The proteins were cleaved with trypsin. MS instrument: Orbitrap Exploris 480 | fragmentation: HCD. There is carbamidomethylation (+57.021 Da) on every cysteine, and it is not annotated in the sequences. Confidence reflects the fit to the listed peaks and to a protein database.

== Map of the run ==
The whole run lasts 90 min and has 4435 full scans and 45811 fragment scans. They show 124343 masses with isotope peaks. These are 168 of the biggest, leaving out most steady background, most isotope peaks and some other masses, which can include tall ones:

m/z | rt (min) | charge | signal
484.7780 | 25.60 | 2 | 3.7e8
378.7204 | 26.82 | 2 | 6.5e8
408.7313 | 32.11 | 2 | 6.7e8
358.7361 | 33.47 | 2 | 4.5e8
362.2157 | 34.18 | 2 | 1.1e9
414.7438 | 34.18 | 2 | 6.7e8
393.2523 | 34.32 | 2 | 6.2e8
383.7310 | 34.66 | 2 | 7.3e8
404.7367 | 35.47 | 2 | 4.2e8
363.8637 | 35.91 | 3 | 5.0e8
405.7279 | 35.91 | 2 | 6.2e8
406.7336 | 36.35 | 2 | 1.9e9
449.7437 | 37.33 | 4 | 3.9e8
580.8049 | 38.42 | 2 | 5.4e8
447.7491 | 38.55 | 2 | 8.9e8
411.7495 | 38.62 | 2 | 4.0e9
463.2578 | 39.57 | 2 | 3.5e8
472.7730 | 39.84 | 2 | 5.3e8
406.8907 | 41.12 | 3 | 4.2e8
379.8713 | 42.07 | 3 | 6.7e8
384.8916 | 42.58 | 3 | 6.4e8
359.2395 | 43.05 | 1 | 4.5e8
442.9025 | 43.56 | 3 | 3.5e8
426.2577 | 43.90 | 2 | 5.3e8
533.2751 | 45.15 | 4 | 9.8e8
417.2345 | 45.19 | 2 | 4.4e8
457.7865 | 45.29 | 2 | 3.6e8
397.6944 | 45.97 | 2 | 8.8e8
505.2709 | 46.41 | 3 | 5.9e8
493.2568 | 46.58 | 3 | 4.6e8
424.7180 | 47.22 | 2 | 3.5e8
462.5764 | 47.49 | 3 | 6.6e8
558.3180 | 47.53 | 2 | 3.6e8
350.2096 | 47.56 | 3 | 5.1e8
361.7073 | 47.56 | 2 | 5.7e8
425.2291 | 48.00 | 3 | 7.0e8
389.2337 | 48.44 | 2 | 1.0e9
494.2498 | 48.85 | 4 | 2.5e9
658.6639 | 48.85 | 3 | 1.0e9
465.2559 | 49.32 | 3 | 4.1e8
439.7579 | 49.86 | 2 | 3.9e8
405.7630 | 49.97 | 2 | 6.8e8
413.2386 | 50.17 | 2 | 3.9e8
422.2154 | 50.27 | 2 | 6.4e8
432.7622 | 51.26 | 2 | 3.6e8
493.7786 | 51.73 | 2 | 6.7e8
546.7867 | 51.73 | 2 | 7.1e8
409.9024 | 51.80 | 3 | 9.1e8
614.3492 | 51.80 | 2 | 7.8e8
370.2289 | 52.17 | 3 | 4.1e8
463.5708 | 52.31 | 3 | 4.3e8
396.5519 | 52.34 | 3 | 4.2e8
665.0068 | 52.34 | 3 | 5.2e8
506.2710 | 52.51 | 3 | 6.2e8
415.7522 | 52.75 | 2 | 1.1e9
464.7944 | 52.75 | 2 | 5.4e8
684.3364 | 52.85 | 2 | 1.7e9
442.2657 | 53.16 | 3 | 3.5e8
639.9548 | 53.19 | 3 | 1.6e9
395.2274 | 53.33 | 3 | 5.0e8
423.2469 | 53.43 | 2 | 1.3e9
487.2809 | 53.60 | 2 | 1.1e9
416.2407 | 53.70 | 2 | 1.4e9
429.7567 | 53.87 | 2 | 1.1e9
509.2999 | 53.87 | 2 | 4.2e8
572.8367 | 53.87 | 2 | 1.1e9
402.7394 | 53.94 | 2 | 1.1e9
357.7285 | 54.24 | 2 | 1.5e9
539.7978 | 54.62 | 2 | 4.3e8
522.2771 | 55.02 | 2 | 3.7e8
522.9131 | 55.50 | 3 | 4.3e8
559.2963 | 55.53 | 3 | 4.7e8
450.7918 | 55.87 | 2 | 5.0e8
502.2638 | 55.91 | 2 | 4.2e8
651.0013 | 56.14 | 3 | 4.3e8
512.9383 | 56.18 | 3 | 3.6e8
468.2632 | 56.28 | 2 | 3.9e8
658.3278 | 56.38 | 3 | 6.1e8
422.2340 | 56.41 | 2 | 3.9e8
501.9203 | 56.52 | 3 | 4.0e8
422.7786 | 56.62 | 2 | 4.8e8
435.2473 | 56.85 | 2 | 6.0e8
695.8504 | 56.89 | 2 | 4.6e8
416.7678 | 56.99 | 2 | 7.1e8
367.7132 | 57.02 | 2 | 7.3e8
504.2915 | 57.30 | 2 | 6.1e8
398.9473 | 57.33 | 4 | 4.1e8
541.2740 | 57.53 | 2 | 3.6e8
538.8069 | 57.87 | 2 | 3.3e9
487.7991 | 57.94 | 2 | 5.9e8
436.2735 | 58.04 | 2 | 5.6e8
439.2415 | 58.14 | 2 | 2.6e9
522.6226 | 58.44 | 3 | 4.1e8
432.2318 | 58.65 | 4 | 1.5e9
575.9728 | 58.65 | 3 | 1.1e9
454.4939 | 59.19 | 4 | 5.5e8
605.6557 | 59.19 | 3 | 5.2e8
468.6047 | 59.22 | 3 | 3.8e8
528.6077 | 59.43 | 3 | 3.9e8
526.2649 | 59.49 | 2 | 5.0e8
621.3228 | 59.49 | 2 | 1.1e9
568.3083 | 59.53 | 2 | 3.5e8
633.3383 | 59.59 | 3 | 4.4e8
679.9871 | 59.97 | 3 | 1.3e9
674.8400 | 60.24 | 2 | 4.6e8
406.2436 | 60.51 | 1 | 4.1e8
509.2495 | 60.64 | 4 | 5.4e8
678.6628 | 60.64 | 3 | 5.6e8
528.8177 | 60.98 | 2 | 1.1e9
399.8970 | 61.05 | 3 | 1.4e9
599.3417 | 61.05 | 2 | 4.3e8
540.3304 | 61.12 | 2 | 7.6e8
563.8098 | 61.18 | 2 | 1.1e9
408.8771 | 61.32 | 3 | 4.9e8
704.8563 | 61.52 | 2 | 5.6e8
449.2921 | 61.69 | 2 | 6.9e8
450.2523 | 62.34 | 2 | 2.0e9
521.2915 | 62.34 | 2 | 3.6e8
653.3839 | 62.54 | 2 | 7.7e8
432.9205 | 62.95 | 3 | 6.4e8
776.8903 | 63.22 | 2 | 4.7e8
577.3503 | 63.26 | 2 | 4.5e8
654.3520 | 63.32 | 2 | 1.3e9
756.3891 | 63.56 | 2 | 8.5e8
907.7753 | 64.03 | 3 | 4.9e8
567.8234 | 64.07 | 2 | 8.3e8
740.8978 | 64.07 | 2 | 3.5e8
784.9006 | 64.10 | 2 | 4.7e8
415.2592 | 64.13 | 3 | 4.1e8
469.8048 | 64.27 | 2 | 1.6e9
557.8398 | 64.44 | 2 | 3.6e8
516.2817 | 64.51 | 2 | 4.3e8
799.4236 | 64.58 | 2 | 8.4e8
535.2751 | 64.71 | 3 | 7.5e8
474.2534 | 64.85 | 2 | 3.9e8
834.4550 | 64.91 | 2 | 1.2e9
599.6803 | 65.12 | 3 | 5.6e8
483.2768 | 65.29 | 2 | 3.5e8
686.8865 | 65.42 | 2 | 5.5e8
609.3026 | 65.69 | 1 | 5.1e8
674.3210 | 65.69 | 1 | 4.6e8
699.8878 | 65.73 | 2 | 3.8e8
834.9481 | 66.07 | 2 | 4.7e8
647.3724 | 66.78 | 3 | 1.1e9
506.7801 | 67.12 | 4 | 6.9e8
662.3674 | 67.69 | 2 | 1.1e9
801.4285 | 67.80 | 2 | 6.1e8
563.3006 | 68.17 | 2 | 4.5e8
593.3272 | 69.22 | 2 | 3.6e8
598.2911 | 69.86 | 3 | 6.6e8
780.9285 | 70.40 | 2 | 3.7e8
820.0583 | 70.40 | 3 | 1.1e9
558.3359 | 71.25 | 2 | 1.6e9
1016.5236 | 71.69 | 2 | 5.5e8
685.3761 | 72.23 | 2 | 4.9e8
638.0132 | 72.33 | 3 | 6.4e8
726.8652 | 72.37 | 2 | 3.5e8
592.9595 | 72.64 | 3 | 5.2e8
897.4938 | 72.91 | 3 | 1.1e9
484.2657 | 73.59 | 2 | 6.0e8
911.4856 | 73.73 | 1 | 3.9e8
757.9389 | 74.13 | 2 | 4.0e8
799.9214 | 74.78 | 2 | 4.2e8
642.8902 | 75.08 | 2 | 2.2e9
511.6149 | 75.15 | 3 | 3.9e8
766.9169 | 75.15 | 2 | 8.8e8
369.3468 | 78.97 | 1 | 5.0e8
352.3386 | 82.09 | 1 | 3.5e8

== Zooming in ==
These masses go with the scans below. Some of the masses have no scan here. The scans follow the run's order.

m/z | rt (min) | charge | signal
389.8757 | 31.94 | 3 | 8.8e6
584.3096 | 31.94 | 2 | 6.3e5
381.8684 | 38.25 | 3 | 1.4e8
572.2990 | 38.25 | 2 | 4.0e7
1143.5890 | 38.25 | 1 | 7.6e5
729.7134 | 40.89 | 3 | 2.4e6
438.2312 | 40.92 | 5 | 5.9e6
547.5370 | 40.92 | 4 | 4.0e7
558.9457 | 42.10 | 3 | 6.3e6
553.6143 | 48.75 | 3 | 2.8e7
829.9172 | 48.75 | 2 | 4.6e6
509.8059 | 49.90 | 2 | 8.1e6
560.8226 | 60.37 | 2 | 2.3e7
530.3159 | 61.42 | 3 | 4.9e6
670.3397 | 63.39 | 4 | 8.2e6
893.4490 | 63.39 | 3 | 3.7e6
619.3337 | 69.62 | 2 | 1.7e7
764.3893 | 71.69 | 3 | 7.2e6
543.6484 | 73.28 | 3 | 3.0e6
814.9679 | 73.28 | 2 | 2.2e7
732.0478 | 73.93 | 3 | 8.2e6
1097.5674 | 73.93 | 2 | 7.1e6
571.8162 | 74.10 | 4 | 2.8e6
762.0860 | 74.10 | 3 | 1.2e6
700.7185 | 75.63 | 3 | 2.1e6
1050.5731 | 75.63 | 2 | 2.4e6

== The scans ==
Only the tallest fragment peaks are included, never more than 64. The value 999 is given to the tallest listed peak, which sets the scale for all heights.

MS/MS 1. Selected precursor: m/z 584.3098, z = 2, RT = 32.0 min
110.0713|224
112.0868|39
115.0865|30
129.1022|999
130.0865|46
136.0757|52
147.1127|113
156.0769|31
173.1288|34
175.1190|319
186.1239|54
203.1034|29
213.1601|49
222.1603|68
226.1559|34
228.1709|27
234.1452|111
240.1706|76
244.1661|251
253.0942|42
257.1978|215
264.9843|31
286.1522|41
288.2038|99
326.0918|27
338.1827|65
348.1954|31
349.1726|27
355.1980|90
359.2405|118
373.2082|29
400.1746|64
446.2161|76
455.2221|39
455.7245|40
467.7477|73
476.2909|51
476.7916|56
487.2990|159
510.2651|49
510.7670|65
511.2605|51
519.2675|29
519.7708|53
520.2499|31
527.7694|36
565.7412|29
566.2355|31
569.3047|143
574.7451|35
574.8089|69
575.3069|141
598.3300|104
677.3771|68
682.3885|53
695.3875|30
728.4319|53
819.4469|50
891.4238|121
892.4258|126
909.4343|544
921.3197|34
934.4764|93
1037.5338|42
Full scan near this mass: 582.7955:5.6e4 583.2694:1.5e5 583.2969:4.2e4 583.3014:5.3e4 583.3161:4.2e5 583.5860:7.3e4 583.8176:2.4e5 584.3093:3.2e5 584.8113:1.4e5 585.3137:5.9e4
Fragment assignments: immonium H = 110.0713, immonium R-NH3 = 112.0868, y1-H2O = 129.1022, y1-NH3 = 130.0865, y1 = 147.1127, a2 = 173.1288, y2 = 234.1452, y3 = 349.1726, b9++ = 511.2605, b5 = 569.3047, prec-H2O++ = 575.3069, b6 = 682.3885, b7 = 819.4469, b8 = 934.4764
Likeliest peptide: TVRPDIHDSK - 99%

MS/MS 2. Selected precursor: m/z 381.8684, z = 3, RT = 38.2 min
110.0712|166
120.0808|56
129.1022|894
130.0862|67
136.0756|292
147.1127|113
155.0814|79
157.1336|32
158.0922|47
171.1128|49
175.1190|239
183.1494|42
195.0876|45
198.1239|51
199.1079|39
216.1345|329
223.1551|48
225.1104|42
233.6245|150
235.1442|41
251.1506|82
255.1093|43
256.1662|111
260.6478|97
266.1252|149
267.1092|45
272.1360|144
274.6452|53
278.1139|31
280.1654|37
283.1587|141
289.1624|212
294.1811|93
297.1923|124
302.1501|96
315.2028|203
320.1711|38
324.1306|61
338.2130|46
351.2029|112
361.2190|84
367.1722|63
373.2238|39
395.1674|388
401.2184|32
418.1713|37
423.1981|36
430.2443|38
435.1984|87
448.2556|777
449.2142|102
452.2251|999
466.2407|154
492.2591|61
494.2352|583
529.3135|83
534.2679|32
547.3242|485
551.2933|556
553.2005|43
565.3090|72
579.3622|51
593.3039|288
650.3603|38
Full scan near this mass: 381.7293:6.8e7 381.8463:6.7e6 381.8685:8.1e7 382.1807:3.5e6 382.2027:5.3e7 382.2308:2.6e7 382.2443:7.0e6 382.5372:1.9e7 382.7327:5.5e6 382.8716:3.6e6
Fragment assignments: immonium H = 110.0712, immonium Y = 136.0756, y1-NH3 = 158.0922, y1 = 175.1190, internal GH = 195.0876, b3 = 266.1252, internal HE = 267.1092, y2-NH3 = 272.1360, internal YN = 278.1139, y2 = 289.1624, internal GHE = 324.1306, a4 = 367.1722, b4 = 395.1674, internal GHEV = 423.1981, y3-NH3 = 435.1984, y3 = 452.2251, a5 = 466.2407, b5 = 494.2352, y4-NH3 = 534.2679, y4 = 551.2933, a6 = 565.3090, b6 = 593.3039, y5 = 650.3603
Likeliest peptide: AGHEVVVYNR - 99%

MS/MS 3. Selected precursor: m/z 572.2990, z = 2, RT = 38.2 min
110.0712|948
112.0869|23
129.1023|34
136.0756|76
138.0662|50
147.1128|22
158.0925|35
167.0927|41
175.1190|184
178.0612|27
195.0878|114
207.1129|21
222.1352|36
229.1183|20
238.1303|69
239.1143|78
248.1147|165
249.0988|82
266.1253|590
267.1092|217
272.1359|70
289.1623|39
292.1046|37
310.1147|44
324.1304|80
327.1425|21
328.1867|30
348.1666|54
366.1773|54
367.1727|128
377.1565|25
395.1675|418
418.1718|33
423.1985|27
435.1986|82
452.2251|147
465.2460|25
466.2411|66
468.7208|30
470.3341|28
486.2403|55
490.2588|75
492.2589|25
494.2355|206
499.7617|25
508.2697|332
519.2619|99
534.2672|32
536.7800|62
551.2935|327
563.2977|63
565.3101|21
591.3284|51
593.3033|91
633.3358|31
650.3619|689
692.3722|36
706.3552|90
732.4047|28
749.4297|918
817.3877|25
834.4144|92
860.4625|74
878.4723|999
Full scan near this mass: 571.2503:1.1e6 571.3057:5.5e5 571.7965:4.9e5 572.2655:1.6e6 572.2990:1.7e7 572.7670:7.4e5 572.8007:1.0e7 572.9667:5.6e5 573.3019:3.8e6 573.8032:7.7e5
Same neutral mass as scan 2, at another charge and at about the same time. The peaks in common include scan 2's b4, b5, b6, y1, y2, y3, y4 and y5.
Fragment assignments: immonium H = 110.0712, immonium R-NH3 = 112.0869, immonium Y = 136.0756, y1-NH3 = 158.0925, internal GH-CO = 167.0927, y1 = 175.1190, internal GH = 195.0878, internal EV = 229.1183, a3 = 238.1303, internal HE-CO = 239.1143, b3-H2O = 248.1147, internal HE-H2O = 249.0988, b3 = 266.1253, internal HE = 267.1092, y2-NH3 = 272.1359, y2 = 289.1623, internal GHE = 324.1304, internal EVV = 328.1867, internal HEV-H2O = 348.1666, internal HEV = 366.1773, a4 = 367.1727, b4-H2O = 377.1565, b4 = 395.1675, internal GHEV = 423.1985, y3-NH3 = 435.1986, y3 = 452.2251, internal HEVV = 465.2460, a5 = 466.2411, b5 = 494.2355, y8++ = 508.2697, y4-NH3 = 534.2672, y9++ = 536.7800, y4 = 551.2935, prec-H2O++ = 563.2977, a6 = 565.3101, b6 = 593.3033, y5-NH3 = 633.3358, y5 = 650.3619, b7 = 692.3722, y6-NH3 = 732.4047, y6 = 749.4297, y7-H2O = 860.4625, y7 = 878.4723
Likeliest peptide: AGHEVVVYNR - 99%

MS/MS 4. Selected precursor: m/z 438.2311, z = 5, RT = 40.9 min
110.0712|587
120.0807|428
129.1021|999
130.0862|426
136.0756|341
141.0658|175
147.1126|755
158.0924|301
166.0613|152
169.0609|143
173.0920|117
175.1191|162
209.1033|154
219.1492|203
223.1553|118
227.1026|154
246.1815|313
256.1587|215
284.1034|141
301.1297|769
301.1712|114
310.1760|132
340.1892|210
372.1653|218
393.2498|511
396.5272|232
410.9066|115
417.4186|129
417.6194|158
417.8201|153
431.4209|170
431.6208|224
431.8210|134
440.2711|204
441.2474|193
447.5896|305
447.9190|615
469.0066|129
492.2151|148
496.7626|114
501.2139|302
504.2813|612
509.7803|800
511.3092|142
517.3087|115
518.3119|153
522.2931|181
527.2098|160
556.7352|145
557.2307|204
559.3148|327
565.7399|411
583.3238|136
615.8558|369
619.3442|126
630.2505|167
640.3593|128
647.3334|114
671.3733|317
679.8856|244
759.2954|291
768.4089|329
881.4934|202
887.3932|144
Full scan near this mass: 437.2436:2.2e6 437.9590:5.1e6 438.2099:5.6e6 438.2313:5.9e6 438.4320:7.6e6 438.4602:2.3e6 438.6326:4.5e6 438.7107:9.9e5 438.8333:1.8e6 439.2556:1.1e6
Fragment assignments: immonium H = 110.0712, y1-H2O = 129.1021, y1-NH3 = 130.0862, y1 = 147.1126, a2 = 158.0924, b2-NH3 = 169.0609, y4++ = 256.1587, y8+++ = 340.1892, y10+++ = 410.9066, y3 = 440.2711, y7++ = 441.2474, y8++ = 509.7803, y4 = 511.3092, y9++ = 559.3148, y10++ = 615.8558, y11-NH3++ = 671.3733, y11++ = 679.8856, y6 = 768.4089, y7 = 881.4934
Likeliest peptide: NAEGKDDVQLVHIQEAHRK - 99%
Further peaks fit a co-eluting peptide: YHAEEEKNEPEFVK [z=4] - y2 = 246.1815, b2 = 301.1297, b3 = 372.1653, y3 = 393.2498, y4 = 522.2931, y5 = 619.3442, b5 = 630.2505, b6 = 759.2954, b7 = 887.3932

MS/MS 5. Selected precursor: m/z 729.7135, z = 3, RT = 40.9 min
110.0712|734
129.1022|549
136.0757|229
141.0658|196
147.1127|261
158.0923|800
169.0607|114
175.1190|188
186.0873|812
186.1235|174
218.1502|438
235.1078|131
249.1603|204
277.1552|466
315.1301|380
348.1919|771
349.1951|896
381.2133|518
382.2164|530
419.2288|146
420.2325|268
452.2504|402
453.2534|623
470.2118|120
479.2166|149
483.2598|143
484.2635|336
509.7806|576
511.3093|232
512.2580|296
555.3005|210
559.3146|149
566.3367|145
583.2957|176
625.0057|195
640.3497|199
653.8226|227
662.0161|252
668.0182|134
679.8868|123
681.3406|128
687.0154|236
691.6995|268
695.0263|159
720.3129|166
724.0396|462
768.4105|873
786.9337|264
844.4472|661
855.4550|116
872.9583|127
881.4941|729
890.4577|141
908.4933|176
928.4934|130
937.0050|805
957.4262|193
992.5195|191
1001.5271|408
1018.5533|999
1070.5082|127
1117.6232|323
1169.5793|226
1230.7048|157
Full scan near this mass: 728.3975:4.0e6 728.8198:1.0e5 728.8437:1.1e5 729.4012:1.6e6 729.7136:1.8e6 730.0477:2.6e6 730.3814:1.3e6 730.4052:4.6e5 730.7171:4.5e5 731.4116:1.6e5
The same neutral mass as scan 4, in a different charge state and at about the same time. Recurring here: scan 4's y1, y4, y6, y7, y8++, y9++ and y11++.
Fragment assignments: immonium H = 110.0712, y1-H2O = 129.1022, y1 = 147.1127, a2 = 158.0923, b2-NH3 = 169.0607, b2 = 186.0873, internal GK = 186.1235, b3 = 315.1301, b9-H2O++ = 470.2118, b9++ = 479.2166, y8++ = 509.7806, y4 = 511.3093, y9++ = 559.3146, y16+++ = 625.0057, y5 = 640.3497, b12++ = 653.8226, y17+++ = 668.0182, y11++ = 679.8868, y18+++ = 691.6995, prec-NH3+++ = 724.0396, y6 = 768.4105, y13++ = 786.9337, y14++ = 844.4472, y7 = 881.4941, y15++ = 908.4933, y16-NH3++ = 928.4934, y16++ = 937.0050, b9 = 957.4262, y17-H2O++ = 992.5195, y17++ = 1001.5271, y8 = 1018.5533, b10 = 1070.5082, y9 = 1117.6232, b11 = 1169.5793, y10 = 1230.7048
Likeliest peptide: NAEGKDDVQLVHIQEAHRK - 99%

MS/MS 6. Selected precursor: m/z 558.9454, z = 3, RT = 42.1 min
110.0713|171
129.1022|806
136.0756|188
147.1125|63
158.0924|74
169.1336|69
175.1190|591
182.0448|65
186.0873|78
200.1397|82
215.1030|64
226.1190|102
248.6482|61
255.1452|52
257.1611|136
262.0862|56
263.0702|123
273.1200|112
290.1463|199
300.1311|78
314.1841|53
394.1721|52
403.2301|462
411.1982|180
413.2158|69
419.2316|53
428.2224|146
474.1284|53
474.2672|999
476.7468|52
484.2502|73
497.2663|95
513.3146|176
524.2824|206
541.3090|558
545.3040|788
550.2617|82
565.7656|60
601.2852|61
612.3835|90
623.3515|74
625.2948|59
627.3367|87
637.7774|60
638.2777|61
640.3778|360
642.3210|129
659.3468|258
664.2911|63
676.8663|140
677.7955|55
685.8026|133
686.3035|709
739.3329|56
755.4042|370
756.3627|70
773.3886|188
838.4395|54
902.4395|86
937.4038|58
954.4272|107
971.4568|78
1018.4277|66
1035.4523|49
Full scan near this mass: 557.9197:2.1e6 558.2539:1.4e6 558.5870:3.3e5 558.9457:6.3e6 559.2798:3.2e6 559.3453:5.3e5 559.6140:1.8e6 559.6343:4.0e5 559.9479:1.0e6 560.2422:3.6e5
Fragment assignments: y1-NH3 = 158.0924, y1 = 175.1190, internal GQ = 186.0873, internal VD = 215.1030, internal M(+15.99)N = 262.0862, internal DM(+15.99) = 263.0702, y2-NH3 = 273.1200, y2 = 290.1463, internal GQN = 300.1311, b3 = 314.1841, y3 = 403.2301, b4-NH3 = 411.1982, internal GQNI = 413.2158, b4 = 428.2224, y4 = 474.2672, a5 = 513.3146, b5-NH3 = 524.2824, b5 = 541.3090, y5 = 545.3040, b10++ = 565.7656, b11++ = 601.2852, a6 = 612.3835, b6-NH3 = 623.3515, b6 = 640.3778, y6-NH3 = 642.3210, y6 = 659.3468, b7 = 755.4042, y7-NH3 = 756.3627, y7 = 773.3886, b8-CH4SO = 838.4395, b8 = 902.4395, y9-CH4SO = 971.4568, y9-NH3 = 1018.4277, y9 = 1035.4523
Likeliest peptide: KGQNIVDM(+15.99)NNAAIDR - 99%

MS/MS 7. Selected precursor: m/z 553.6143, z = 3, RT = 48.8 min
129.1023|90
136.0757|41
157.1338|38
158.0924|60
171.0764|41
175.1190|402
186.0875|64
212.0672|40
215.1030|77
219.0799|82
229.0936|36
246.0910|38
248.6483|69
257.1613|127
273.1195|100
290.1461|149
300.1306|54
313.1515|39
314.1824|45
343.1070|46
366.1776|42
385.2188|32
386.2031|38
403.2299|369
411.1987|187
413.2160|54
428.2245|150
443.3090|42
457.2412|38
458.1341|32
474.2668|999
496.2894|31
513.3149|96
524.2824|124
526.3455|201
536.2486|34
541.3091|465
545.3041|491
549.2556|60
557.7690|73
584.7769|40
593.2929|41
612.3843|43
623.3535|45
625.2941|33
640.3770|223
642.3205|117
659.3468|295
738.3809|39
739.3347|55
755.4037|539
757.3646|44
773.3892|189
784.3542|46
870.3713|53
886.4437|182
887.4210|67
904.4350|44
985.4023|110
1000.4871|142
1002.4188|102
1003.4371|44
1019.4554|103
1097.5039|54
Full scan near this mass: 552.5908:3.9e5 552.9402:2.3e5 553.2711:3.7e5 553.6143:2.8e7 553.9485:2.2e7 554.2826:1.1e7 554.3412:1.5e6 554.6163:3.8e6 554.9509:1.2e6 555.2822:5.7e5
Against scan 6, this peptide measures about 15.99 Da lighter. Shared peaks include that scan's b7, y1, y2, y3, y4, y5, y6 and y7. Shifted by that mass, divided by the ion's charge: scan 6's b8 to 886.4437, b10++ to 557.7690, b11++ to 593.2929, y9 to 1019.4554.
Fragment assignments: y1-NH3 = 158.0924, y1 = 175.1190, internal GQ = 186.0875, internal VD = 215.1030, internal NN = 229.0936, internal MN = 246.0910, y2-NH3 = 273.1195, y2 = 290.1461, internal GQN = 300.1306, b3 = 314.1824, y3-H2O = 385.2188, y3-NH3 = 386.2031, y3 = 403.2299, b4-NH3 = 411.1987, internal GQNI = 413.2160, b4 = 428.2245, y4-NH3 = 457.2412, y4 = 474.2668, a5 = 513.3149, b5-NH3 = 524.2824, b5 = 541.3091, y5 = 545.3041, b10-NH3++ = 549.2556, b10++ = 557.7690, b11-NH3++ = 584.7769, b11++ = 593.2929, a6 = 612.3843, b6-NH3 = 623.3535, b6 = 640.3770, y6-NH3 = 642.3205, y6 = 659.3468, b7-NH3 = 738.3809, b7 = 755.4037, y7 = 773.3892, b8 = 886.4437, y8 = 904.4350, b9 = 1000.4871, y9 = 1019.4554, b10-NH3 = 1097.5039
Likeliest peptide: KGQNIVDMNNAAIDR - 99%

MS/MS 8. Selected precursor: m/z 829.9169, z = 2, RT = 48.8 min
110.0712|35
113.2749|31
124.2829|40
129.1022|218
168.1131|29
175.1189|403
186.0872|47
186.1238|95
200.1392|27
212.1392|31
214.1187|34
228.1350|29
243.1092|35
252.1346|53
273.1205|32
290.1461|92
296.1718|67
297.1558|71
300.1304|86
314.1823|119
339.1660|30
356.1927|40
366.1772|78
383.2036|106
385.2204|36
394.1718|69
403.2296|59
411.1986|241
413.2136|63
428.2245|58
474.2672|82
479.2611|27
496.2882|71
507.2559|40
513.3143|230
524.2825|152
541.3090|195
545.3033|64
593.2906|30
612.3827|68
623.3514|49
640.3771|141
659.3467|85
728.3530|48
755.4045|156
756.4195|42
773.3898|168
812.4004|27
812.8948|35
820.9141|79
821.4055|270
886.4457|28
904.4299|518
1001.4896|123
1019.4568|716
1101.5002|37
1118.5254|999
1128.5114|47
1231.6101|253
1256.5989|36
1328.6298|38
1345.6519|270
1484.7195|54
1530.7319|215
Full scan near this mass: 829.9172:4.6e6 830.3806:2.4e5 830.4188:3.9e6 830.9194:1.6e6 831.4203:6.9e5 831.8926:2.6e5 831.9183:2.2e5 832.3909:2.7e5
The same neutral mass as scan 7, in a different charge state and at about the same time. The peaks in common include that scan's y2, y3, y4, y5, y6, y7, y8 and y9.
Fragment assignments: b2-H2O = 168.1131, y1 = 175.1189, internal GQ = 186.0872, b2 = 186.1238, internal NI-CO = 200.1392, internal NI = 228.1350, internal QN = 243.1092, y2-NH3 = 273.1205, y2 = 290.1461, b3-H2O = 296.1718, b3-NH3 = 297.1558, internal GQN = 300.1304, b3 = 314.1823, internal QNI = 356.1927, y3-H2O = 385.2204, y3 = 403.2296, b4-NH3 = 411.1986, internal GQNI = 413.2136, b4 = 428.2245, y4 = 474.2672, a5 = 513.3143, b5-NH3 = 524.2825, b5 = 541.3090, y5 = 545.3033, b11++ = 593.2906, a6 = 612.3827, b6-NH3 = 623.3514, b6 = 640.3771, y6 = 659.3467, y13-H2O++ = 728.3530, b7 = 755.4045, y7 = 773.3898, prec-H2O++ = 820.9141, prec-NH3++ = 821.4055, b8 = 886.4457, y8 = 904.4299, y9 = 1019.4568, y10-NH3 = 1101.5002, y10 = 1118.5254, y11 = 1231.6101, b12 = 1256.5989, y12-NH3 = 1328.6298, y12 = 1345.6519, b14 = 1484.7195, y14 = 1530.7319
Likeliest peptide: KGQNIVDMNNAAIDR - 99%

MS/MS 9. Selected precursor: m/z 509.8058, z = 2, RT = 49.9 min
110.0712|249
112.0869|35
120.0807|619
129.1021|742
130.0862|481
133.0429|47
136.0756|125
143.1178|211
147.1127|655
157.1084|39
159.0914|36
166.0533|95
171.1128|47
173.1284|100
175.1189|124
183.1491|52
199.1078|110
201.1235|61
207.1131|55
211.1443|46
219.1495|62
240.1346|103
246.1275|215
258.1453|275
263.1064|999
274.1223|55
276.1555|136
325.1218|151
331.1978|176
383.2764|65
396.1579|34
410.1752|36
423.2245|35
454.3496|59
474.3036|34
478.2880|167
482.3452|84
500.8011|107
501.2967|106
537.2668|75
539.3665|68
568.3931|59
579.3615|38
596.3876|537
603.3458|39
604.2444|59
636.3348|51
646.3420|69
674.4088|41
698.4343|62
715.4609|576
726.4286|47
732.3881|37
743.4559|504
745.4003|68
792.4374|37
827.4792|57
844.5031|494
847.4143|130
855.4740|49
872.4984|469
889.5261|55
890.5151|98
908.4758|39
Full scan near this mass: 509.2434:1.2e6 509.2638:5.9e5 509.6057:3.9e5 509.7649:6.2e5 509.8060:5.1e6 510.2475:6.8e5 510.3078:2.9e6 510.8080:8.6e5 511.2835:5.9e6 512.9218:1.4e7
Fragment assignments: immonium R-NH3 = 112.0869, immonium F = 120.0807, y1-H2O = 129.1021, y1-NH3 = 130.0862, y1 = 147.1127, y2-H2O = 258.1453, y2 = 276.1555, b3 = 383.2764, y3 = 423.2245, a4 = 454.3496, b4 = 482.3452, prec-H2O++ = 500.8011, prec-NH3++ = 501.2967, y5 = 537.2668, b5 = 539.3665, a6 = 568.3931, b6-NH3 = 579.3615, b6 = 596.3876, y6 = 636.3348, a7 = 715.4609, b7-NH3 = 726.4286, y7-NH3 = 732.3881, b7 = 743.4559, a8 = 844.5031, b8-NH3 = 855.4740, b8 = 872.4984
Likeliest peptide: RLIVGGFEK - 99%

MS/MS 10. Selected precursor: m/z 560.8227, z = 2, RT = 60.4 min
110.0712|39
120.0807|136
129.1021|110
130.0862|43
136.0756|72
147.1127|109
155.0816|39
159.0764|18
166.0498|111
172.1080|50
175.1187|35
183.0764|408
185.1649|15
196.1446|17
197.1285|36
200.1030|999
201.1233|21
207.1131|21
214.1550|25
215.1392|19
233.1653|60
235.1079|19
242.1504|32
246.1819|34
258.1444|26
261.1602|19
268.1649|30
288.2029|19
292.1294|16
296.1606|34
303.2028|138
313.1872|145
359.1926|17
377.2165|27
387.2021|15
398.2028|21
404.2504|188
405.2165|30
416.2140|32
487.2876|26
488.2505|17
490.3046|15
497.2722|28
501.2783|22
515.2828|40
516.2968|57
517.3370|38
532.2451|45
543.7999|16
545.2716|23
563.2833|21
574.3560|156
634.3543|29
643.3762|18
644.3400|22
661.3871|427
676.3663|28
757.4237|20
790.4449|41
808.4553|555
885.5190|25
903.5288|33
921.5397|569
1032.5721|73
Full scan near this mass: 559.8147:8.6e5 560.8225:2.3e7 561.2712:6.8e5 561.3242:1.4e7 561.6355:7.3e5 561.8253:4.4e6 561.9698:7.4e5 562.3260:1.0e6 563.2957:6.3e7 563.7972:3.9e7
Fragment assignments: immonium F = 120.0807, y1-H2O = 129.1021, y1-NH3 = 130.0862, y1 = 147.1127, internal TG = 159.0764, a2 = 172.1080, b2-NH3 = 183.0764, internal LT-H2O = 197.1285, b2 = 200.1030, internal FS-CO = 207.1131, internal QL-CO = 214.1550, internal LT = 215.1392, internal LF-CO = 233.1653, internal FS = 235.1079, internal QL = 242.1504, y2 = 246.1819, internal SGL = 258.1444, internal LF = 261.1602, internal FSG = 292.1294, b3-NH3 = 296.1606, y3 = 303.2028, b3 = 313.1872, internal SGLT = 359.1926, y4 = 404.2504, internal LFSG = 405.2165, y10-H2O++ = 516.2968, y5 = 517.3370, y6 = 574.3560, y7-H2O = 643.3762, y7 = 661.3871, y8-H2O = 790.4449, y8 = 808.4553, y9-H2O = 903.5288, y9 = 921.5397, y10-NH3 = 1032.5721
Likeliest peptide: AQLFSGLTGVK - 99%

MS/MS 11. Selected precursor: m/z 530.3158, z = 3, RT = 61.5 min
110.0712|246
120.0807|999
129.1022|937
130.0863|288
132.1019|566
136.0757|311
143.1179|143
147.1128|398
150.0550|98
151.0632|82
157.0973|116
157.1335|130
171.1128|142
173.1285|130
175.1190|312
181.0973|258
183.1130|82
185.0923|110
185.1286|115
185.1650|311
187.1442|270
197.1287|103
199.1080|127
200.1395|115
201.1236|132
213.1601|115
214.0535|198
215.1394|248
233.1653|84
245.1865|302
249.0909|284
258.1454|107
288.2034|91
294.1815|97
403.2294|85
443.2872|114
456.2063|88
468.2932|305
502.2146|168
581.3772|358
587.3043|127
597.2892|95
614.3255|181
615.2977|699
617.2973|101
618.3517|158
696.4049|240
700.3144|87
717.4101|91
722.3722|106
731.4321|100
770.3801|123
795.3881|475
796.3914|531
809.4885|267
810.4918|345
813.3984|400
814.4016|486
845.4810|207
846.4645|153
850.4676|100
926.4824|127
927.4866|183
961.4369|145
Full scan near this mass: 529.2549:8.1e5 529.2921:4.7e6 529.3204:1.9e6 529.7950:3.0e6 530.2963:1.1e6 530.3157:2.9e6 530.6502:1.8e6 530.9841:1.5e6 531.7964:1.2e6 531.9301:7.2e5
Fragment assignments: immonium F = 120.0807, y1-H2O = 129.1022, y1-NH3 = 130.0863, y1 = 147.1128, b2-NH3 = 183.1130, b2 = 200.1395, y6 = 722.3722, y7 = 850.4676
Likeliest peptide: KAIAEILKEEGFIK - 90%

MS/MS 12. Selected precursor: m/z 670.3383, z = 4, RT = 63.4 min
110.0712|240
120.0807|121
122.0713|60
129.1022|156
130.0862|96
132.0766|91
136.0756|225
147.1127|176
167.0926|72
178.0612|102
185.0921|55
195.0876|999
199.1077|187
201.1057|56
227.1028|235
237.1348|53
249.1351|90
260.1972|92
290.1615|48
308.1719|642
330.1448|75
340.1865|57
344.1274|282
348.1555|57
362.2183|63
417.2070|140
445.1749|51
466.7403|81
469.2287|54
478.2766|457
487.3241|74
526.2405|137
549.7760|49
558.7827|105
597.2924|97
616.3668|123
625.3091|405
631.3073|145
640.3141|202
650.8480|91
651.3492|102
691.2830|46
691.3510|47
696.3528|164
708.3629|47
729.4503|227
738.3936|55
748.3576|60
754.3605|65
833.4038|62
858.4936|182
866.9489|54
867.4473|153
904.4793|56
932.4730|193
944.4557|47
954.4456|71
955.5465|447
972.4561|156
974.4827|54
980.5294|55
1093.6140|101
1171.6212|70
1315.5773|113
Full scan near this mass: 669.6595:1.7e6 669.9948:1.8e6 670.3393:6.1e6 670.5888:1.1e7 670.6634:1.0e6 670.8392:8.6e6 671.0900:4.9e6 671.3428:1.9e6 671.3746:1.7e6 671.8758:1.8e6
Fragment assignments: immonium H = 110.0712, y1-H2O = 129.1022, y1-NH3 = 130.0862, immonium Y = 136.0756, y1 = 147.1127, a2 = 167.0926, internal PS = 185.0921, b2 = 195.0876, internal TP = 199.1077, internal PE = 227.1028, internal HV = 237.1348, y2 = 260.1972, b3-H2O = 290.1615, b3 = 308.1719, internal PSY-H2O = 330.1448, internal PEL = 340.1865, internal PMD = 344.1274, internal PSY = 348.1555, b8++ = 417.2070, internal PMDT = 445.1749, b9++ = 466.7403, internal PELE = 469.2287, y8++ = 478.2766, y4 = 487.3241, internal PGAYH = 526.2405, b11-H2O++ = 549.7760, b11++ = 558.7827, internal PELEQ = 597.2924, y5 = 616.3668, internal PGAYHV = 625.3091, b12-H2O++ = 631.3073, b12++ = 640.3141, y12-H2O++ = 691.3510, b7 = 696.3528, y6 = 729.4503, b14++ = 754.3605, b8 = 833.4038, y7 = 858.4936, a9 = 904.4793, b9 = 932.4730, y8 = 955.5465, y10 = 1171.6212
Likeliest peptide: GHIPGAYHVPSYPMDTPELEQVLK - 99%

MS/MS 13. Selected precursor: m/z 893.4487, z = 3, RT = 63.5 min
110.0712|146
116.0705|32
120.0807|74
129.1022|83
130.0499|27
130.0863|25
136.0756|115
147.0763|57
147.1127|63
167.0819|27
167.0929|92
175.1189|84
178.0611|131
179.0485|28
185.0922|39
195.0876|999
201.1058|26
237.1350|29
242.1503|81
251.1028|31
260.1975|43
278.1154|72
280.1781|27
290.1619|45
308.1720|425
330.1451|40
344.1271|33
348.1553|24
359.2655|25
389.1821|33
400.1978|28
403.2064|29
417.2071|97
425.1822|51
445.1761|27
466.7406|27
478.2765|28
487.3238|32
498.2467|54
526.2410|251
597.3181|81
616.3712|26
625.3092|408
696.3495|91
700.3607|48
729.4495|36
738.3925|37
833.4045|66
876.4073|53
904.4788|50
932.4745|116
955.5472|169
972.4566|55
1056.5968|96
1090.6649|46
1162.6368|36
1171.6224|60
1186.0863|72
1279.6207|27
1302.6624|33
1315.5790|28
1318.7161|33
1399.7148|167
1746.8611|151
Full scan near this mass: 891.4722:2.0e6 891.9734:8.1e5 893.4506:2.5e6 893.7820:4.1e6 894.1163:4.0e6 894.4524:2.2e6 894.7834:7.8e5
Same neutral mass as scan 12, at another charge and at about the same time. Recurring here: that scan's y1, y2, y4, y5, y6, y8, y8++ and y10.
Fragment assignments: immonium H = 110.0712, y1-H2O = 129.1022, y1-NH3 = 130.0863, immonium Y = 136.0756, y1 = 147.1127, internal PS-H2O = 167.0819, a2 = 167.0929, internal PS = 185.0922, b2 = 195.0876, internal HV = 237.1350, internal SY = 251.1028, y2 = 260.1975, a3 = 280.1781, b3-H2O = 290.1619, b3 = 308.1720, internal PSY-H2O = 330.1451, internal PMD = 344.1271, internal PSY = 348.1553, y3 = 359.2655, internal PGAY = 389.1821, internal YHV = 400.1978, b8++ = 417.2071, internal PMDT = 445.1761, b9++ = 466.7406, y8++ = 478.2765, y4 = 487.3238, internal PGAYH = 526.2410, y5 = 616.3712, internal PGAYHV = 625.3092, b7 = 696.3495, y12++ = 700.3607, y6 = 729.4495, b8 = 833.4045, a9 = 904.4788, b9 = 932.4745, y8 = 955.5472, y9 = 1056.5968, y10 = 1171.6224, y21++ = 1186.0863, b12 = 1279.6207, y11 = 1302.6624, y12 = 1399.7148, y15 = 1746.8611
Likeliest peptide: GHIPGAYHVPSYPMDTPELEQVLK - 99%

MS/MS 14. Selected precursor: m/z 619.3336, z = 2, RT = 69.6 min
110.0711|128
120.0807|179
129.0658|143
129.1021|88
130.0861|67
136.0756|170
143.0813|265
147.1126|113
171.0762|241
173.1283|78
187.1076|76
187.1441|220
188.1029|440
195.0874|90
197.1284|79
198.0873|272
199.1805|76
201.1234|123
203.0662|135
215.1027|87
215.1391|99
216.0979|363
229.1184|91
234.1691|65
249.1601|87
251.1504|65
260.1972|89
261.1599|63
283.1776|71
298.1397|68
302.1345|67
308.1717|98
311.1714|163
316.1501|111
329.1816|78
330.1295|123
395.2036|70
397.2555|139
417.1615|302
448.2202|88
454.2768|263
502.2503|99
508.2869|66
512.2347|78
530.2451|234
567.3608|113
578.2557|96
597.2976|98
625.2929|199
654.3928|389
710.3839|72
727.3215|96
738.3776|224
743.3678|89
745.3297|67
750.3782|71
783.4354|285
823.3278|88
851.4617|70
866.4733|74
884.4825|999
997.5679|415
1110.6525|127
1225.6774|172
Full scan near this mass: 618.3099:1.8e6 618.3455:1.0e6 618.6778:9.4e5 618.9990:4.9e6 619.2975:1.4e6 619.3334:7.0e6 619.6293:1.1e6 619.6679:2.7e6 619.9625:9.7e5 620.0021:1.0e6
Fragment assignments: no assignments
Likeliest peptide: no reliable match
Seems to contain ions of: NTISDVDLITESLGHIK [z=3] - y1 = 147.1126, b2 = 216.0979, y2 = 260.1972, b3 = 329.1816, y3 = 397.2555, y4 = 454.2768, y5 = 567.3608, y6 = 654.3928, y7 = 783.4354, y8 = 884.4825, y9 = 997.5679, y10 = 1110.6525, y11 = 1225.6774

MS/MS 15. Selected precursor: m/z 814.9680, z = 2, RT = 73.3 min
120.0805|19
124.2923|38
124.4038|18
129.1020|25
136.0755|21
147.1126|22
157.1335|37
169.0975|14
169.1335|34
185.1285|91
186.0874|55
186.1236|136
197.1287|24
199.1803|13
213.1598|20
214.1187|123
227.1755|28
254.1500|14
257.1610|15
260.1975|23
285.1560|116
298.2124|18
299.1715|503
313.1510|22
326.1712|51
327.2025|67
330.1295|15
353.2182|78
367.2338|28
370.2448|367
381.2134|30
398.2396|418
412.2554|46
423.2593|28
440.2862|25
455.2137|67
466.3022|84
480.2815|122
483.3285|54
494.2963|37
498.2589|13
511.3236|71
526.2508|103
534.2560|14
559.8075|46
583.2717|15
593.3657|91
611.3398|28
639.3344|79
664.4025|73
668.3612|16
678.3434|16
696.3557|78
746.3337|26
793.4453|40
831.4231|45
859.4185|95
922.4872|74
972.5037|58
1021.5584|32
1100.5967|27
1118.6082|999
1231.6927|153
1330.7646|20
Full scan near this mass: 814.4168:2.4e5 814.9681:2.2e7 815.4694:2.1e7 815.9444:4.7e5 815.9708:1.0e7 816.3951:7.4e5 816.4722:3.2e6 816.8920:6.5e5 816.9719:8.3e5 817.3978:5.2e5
Fragment assignments: y1-H2O = 129.1020, immonium Y = 136.0755, y1 = 147.1126, a2 = 157.1335, internal PV-CO = 169.1335, b2 = 185.1285, internal AN = 186.0874, internal NV-CO = 186.1236, internal PV = 197.1287, internal VI = 213.1598, internal NV = 214.1187, y2 = 260.1975, internal ANV = 285.1560, b3 = 299.1715, internal PVE = 326.1712, internal NVI = 327.2025, internal EEA = 330.1295, a4 = 370.2448, b4-NH3 = 381.2134, b4 = 398.2396, y3 = 423.2593, internal PVEE = 455.2137, y4 = 480.2815, a5 = 483.3285, b5-NH3 = 494.2963, b5 = 511.3236, internal PVEEA = 526.2508, y10++ = 559.8075, y5 = 593.3657, internal PVEEAL = 639.3344, y6 = 664.4025, y7 = 793.4453, y8 = 922.4872, y9 = 1021.5584, y10-H2O = 1100.5967, y10 = 1118.6082, y11 = 1231.6927, y12 = 1330.7646
Likeliest peptide: LANVIPVEEALGYLK - 99%

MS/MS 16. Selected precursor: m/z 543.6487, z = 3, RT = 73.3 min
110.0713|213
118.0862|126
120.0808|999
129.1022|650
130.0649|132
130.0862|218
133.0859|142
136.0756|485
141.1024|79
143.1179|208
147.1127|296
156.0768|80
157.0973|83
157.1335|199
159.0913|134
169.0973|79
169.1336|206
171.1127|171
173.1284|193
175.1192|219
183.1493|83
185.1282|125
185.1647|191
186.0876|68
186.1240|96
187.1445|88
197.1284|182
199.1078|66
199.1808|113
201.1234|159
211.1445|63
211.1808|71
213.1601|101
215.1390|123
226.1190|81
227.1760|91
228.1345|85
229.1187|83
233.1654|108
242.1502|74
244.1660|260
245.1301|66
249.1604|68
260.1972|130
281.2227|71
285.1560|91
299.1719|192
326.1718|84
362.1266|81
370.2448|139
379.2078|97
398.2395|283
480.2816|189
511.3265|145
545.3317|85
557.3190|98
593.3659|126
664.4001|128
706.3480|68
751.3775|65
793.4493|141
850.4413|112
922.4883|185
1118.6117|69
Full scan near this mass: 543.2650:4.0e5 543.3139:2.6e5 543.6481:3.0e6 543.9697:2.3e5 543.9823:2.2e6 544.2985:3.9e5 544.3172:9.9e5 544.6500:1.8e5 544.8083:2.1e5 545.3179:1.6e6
The same neutral mass as scan 15, in a different charge state and at about the same time. The peaks in common include that scan's y1, y2, y4, y5, y6, y7, y8 and y10.
Fragment assignments: y1-H2O = 129.1022, y1-NH3 = 130.0862, immonium Y = 136.0756, y1 = 147.1127, a2 = 157.1335, b2 = 185.1282, internal ALG = 242.1502, y2 = 260.1972, internal ANV = 285.1560, b3 = 299.1719, internal PVE = 326.1718, a4 = 370.2448, b4 = 398.2395, y4 = 480.2816, b5 = 511.3265, y5 = 593.3659, y6 = 664.4001, y7 = 793.4493, y8 = 922.4883, y10 = 1118.6117
Likeliest peptide: LANVIPVEEALGYLK - 99%

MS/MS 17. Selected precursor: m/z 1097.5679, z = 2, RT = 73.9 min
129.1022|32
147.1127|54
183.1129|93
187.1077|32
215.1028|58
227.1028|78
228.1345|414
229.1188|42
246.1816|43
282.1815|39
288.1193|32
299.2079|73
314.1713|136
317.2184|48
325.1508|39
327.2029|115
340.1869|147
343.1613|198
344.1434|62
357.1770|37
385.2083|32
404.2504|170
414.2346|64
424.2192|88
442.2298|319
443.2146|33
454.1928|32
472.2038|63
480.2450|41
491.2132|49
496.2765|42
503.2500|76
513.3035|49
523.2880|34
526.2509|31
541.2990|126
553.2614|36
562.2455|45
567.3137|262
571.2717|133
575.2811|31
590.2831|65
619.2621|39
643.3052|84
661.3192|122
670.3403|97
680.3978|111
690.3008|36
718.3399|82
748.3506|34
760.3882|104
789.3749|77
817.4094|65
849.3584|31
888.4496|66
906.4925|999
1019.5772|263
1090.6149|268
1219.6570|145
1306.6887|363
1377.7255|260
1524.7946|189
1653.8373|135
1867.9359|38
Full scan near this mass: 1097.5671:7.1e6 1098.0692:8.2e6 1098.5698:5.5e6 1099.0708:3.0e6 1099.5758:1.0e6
Fragment assignments: y1-H2O = 129.1022, y1 = 147.1127, internal VD-CO = 187.1077, internal VD = 215.1028, internal PE = 227.1028, b3 = 228.1345, internal VE = 229.1188, y2 = 246.1816, internal ALP = 282.1815, internal ASE = 288.1193, y3-H2O = 299.2079, internal VVD = 314.1713, y3 = 317.2184, b4 = 327.2029, internal LPE = 340.1869, internal DVE = 344.1434, internal AVVD = 385.2083, y4 = 404.2504, a5 = 414.2346, b5-H2O = 424.2192, b5 = 442.2298, internal VDVE = 443.2146, internal DVEF = 491.2132, internal PEIY = 503.2500, a6 = 513.3035, b6-H2O = 523.2880, b6 = 541.2990, y5 = 567.3137, internal PEIYS = 590.2831, internal PEIYSA = 661.3192, b7 = 670.3403, y6 = 680.3978, b8 = 817.4094, b9 = 888.4496, y8 = 906.4925, y9 = 1019.5772, y10 = 1090.6149, y11 = 1219.6570, y12 = 1306.6887, y13 = 1377.7255, y14 = 1524.7946, y15 = 1653.8373, y17 = 1867.9359
Likeliest peptide: GAVVDVEFASEALPEIYSAVK - 99%

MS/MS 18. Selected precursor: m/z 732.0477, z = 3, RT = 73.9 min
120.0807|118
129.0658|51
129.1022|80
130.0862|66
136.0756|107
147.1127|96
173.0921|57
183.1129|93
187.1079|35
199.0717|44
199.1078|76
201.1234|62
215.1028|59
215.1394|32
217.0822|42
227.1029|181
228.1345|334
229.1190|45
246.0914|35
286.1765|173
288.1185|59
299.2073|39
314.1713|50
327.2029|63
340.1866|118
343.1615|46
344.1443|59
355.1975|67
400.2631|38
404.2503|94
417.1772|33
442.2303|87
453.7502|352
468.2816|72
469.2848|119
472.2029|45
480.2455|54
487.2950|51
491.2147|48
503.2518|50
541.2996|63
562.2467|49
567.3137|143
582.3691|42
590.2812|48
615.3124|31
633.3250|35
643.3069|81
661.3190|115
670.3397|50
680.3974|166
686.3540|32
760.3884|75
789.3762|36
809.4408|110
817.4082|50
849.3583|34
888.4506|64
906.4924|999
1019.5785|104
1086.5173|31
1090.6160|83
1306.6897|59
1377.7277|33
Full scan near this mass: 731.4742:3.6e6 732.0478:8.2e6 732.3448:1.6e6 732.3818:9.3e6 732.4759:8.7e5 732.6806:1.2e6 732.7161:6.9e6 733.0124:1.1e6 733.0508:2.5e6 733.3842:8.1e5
Same neutral mass as scan 17, at another charge and at about the same time. Shared peaks include scan 17's y4, y5, y6, y8, y9, y10, y12 and y13.
Fragment assignments: immonium F = 120.0807, b2 = 129.0658, y1-H2O = 129.1022, y1-NH3 = 130.0862, immonium Y = 136.0756, y1 = 147.1127, internal VD-CO = 187.1079, internal SE-H2O = 199.0717, internal PE-CO = 199.1078, internal VE-CO = 201.1234, internal VD = 215.1028, internal SE = 217.0822, internal PE = 227.1029, b3 = 228.1345, internal VE = 229.1190, internal ASE = 288.1185, y3-H2O = 299.2073, internal VVD = 314.1713, b4 = 327.2029, internal LPE = 340.1866, internal DVE = 344.1443, y4 = 404.2503, b5 = 442.2303, y8++ = 453.7502, internal DVEF = 491.2147, internal PEIY = 503.2518, b6 = 541.2996, y5 = 567.3137, internal PEIYS = 590.2812, internal PEIYSA = 661.3190, b7 = 670.3397, y6 = 680.3974, y7 = 809.4408, b8 = 817.4082, b9 = 888.4506, y8 = 906.4924, y9 = 1019.5785, b11-H2O = 1086.5173, y10 = 1090.6160, y12 = 1306.6897, y13 = 1377.7277
Likeliest peptide: GAVVDVEFASEALPEIYSAVK - 99%

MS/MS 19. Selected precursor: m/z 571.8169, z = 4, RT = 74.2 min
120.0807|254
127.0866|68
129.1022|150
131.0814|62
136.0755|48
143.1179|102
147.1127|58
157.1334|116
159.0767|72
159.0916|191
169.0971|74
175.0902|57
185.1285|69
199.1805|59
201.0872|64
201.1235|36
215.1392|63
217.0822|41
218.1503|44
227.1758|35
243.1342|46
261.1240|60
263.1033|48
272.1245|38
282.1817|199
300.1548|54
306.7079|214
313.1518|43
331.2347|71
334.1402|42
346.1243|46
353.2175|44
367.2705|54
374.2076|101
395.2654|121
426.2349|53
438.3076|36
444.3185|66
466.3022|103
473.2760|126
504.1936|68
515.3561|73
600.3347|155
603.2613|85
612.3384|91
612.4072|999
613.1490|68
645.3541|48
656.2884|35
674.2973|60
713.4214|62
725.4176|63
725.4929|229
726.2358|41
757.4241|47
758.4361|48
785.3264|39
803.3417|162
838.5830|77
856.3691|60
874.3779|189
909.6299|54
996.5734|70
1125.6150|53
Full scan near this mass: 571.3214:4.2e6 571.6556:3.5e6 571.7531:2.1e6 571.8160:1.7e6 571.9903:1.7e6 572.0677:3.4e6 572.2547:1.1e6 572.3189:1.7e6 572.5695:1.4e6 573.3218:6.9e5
Fragment assignments: immonium F = 120.0807, y1-H2O = 129.1022, immonium Y = 136.0755, a2 = 143.1179, y1 = 147.1127, b6 = 600.3347, y5 = 612.3384, b7 = 713.4214, y6 = 725.4176, y9 = 996.5734, y10 = 1125.6150
Likeliest peptide: GISKDVIFDALESALISSYKK - 90%

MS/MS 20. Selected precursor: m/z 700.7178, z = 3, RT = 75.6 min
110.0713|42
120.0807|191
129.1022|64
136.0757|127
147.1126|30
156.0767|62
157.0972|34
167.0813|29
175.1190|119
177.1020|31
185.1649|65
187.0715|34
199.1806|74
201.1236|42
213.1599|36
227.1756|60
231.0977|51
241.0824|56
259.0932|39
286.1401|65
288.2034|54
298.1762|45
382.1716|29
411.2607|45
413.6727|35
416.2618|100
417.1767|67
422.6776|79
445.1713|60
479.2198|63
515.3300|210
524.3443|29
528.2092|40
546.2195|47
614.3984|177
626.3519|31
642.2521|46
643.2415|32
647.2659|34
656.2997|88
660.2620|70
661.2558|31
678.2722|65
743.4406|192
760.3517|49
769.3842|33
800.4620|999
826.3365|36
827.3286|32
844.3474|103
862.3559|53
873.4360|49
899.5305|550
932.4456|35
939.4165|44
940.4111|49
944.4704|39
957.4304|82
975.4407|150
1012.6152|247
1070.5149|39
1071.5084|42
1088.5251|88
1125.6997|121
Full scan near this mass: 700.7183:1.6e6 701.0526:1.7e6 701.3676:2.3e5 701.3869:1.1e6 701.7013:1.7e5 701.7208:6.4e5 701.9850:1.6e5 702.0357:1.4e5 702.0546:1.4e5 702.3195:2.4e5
Fragment assignments: immonium F = 120.0807, internal VG-CO = 129.1022, internal VG = 157.0972, y1 = 175.1190, internal IV-CO = 185.1649, internal EG = 187.0715, internal II-CO = 199.1806, internal SI = 201.1236, internal IV = 213.1599, internal II = 227.1756, a2 = 231.0977, b2-H2O = 241.0824, b2 = 259.0932, internal VGE = 286.1401, y2 = 288.2034, internal PSI = 298.1762, internal PSII = 411.2607, y3 = 416.2618, b4-H2O = 445.1713, y4 = 515.3300, internal PSIII = 524.3443, b5-H2O = 546.2195, y5 = 614.3984, b6-H2O = 660.2620, b6 = 678.2722, y6 = 743.4406, y7 = 800.4620, b8-H2O = 844.3474, b8 = 862.3559, y8 = 899.5305, b9-H2O = 957.4304, b9 = 975.4407, y9 = 1012.6152, b10-H2O = 1070.5149, b10-NH3 = 1071.5084, b10 = 1088.5251, y10 = 1125.6997
Likeliest peptide: EEGFTNPSIIIVGEVVQLR - 99%

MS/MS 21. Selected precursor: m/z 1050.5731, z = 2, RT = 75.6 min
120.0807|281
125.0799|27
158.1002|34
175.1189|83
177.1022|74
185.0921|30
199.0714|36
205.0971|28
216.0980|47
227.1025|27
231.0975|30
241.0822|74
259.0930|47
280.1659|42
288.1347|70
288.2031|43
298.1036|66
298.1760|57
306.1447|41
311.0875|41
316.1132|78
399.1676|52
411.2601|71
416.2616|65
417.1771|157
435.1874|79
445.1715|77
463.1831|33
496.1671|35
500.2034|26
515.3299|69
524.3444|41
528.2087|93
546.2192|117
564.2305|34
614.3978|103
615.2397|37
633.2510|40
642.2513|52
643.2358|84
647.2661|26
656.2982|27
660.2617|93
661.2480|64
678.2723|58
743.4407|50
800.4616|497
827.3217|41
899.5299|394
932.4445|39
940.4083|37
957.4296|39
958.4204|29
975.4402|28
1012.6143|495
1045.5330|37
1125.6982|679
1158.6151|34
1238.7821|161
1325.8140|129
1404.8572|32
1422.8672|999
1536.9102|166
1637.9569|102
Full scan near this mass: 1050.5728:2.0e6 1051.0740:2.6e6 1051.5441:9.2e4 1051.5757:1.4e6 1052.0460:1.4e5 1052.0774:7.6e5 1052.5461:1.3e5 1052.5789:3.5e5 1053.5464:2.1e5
Same neutral mass as scan 20, at another charge and at about the same time. Recurring here: that scan's y3, y4, y5, y6, y7, y8, y9 and y10.
Fragment assignments: immonium F = 120.0807, y1 = 175.1189, internal GF-CO = 177.1022, internal PS = 185.0921, internal GF = 205.0971, internal TN = 216.0980, a2 = 231.0975, b2-H2O = 241.0822, b2 = 259.0930, internal PSI-H2O = 280.1659, internal GFT-H2O = 288.1347, y2 = 288.2031, b3-H2O = 298.1036, internal PSI = 298.1760, internal GFT = 306.1447, b3 = 316.1132, internal PSII = 411.2601, y3 = 416.2616, a4 = 435.1874, b4-H2O = 445.1715, b4 = 463.1831, y4 = 515.3299, internal PSIII = 524.3444, b5-H2O = 546.2192, b5 = 564.2305, y5 = 614.3978, b6-H2O = 660.2617, b6-NH3 = 661.2480, b6 = 678.2723, y6 = 743.4407, y7 = 800.4616, y8 = 899.5299, b9-H2O = 957.4296, b9-NH3 = 958.4204, b9 = 975.4402, y9 = 1012.6143, y10 = 1125.6982, y11 = 1238.7821, y12 = 1325.8140, y13-H2O = 1404.8572, y13 = 1422.8672, y14 = 1536.9102, y15 = 1637.9569
Likeliest peptide: EEGFTNPSIIIVGEVVQLR - 99%

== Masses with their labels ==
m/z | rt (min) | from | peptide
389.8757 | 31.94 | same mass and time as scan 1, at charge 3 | TVRPDIHDSK
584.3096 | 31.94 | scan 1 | TVRPDIHDSK
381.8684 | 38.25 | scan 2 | AGHEVVVYNR
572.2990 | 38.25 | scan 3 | AGHEVVVYNR
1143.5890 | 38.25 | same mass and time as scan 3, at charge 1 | AGHEVVVYNR
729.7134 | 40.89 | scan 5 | NAEGKDDVQLVHIQEAHRK
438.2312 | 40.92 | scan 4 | NAEGKDDVQLVHIQEAHRK
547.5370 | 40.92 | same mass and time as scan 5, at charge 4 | NAEGKDDVQLVHIQEAHRK
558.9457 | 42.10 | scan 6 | KGQNIVDM(+15.99)NNAAIDR
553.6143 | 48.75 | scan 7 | KGQNIVDMNNAAIDR
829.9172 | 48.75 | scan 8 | KGQNIVDMNNAAIDR
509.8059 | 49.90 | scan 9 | RLIVGGFEK
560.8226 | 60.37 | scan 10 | AQLFSGLTGVK
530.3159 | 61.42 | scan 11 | KAIAEILKEEGFIK
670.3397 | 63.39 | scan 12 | GHIPGAYHVPSYPMDTPELEQVLK
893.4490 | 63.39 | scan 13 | GHIPGAYHVPSYPMDTPELEQVLK
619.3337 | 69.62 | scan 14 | unassigned
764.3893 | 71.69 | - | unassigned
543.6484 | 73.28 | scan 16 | LANVIPVEEALGYLK
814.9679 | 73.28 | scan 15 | LANVIPVEEALGYLK
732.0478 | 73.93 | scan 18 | GAVVDVEFASEALPEIYSAVK
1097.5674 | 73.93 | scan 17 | GAVVDVEFASEALPEIYSAVK
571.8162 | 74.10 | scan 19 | GISKDVIFDALESALISSYKK
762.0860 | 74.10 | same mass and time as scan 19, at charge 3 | GISKDVIFDALESALISSYKK
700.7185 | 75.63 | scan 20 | EEGFTNPSIIIVGEVVQLR
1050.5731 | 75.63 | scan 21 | EEGFTNPSIIIVGEVVQLR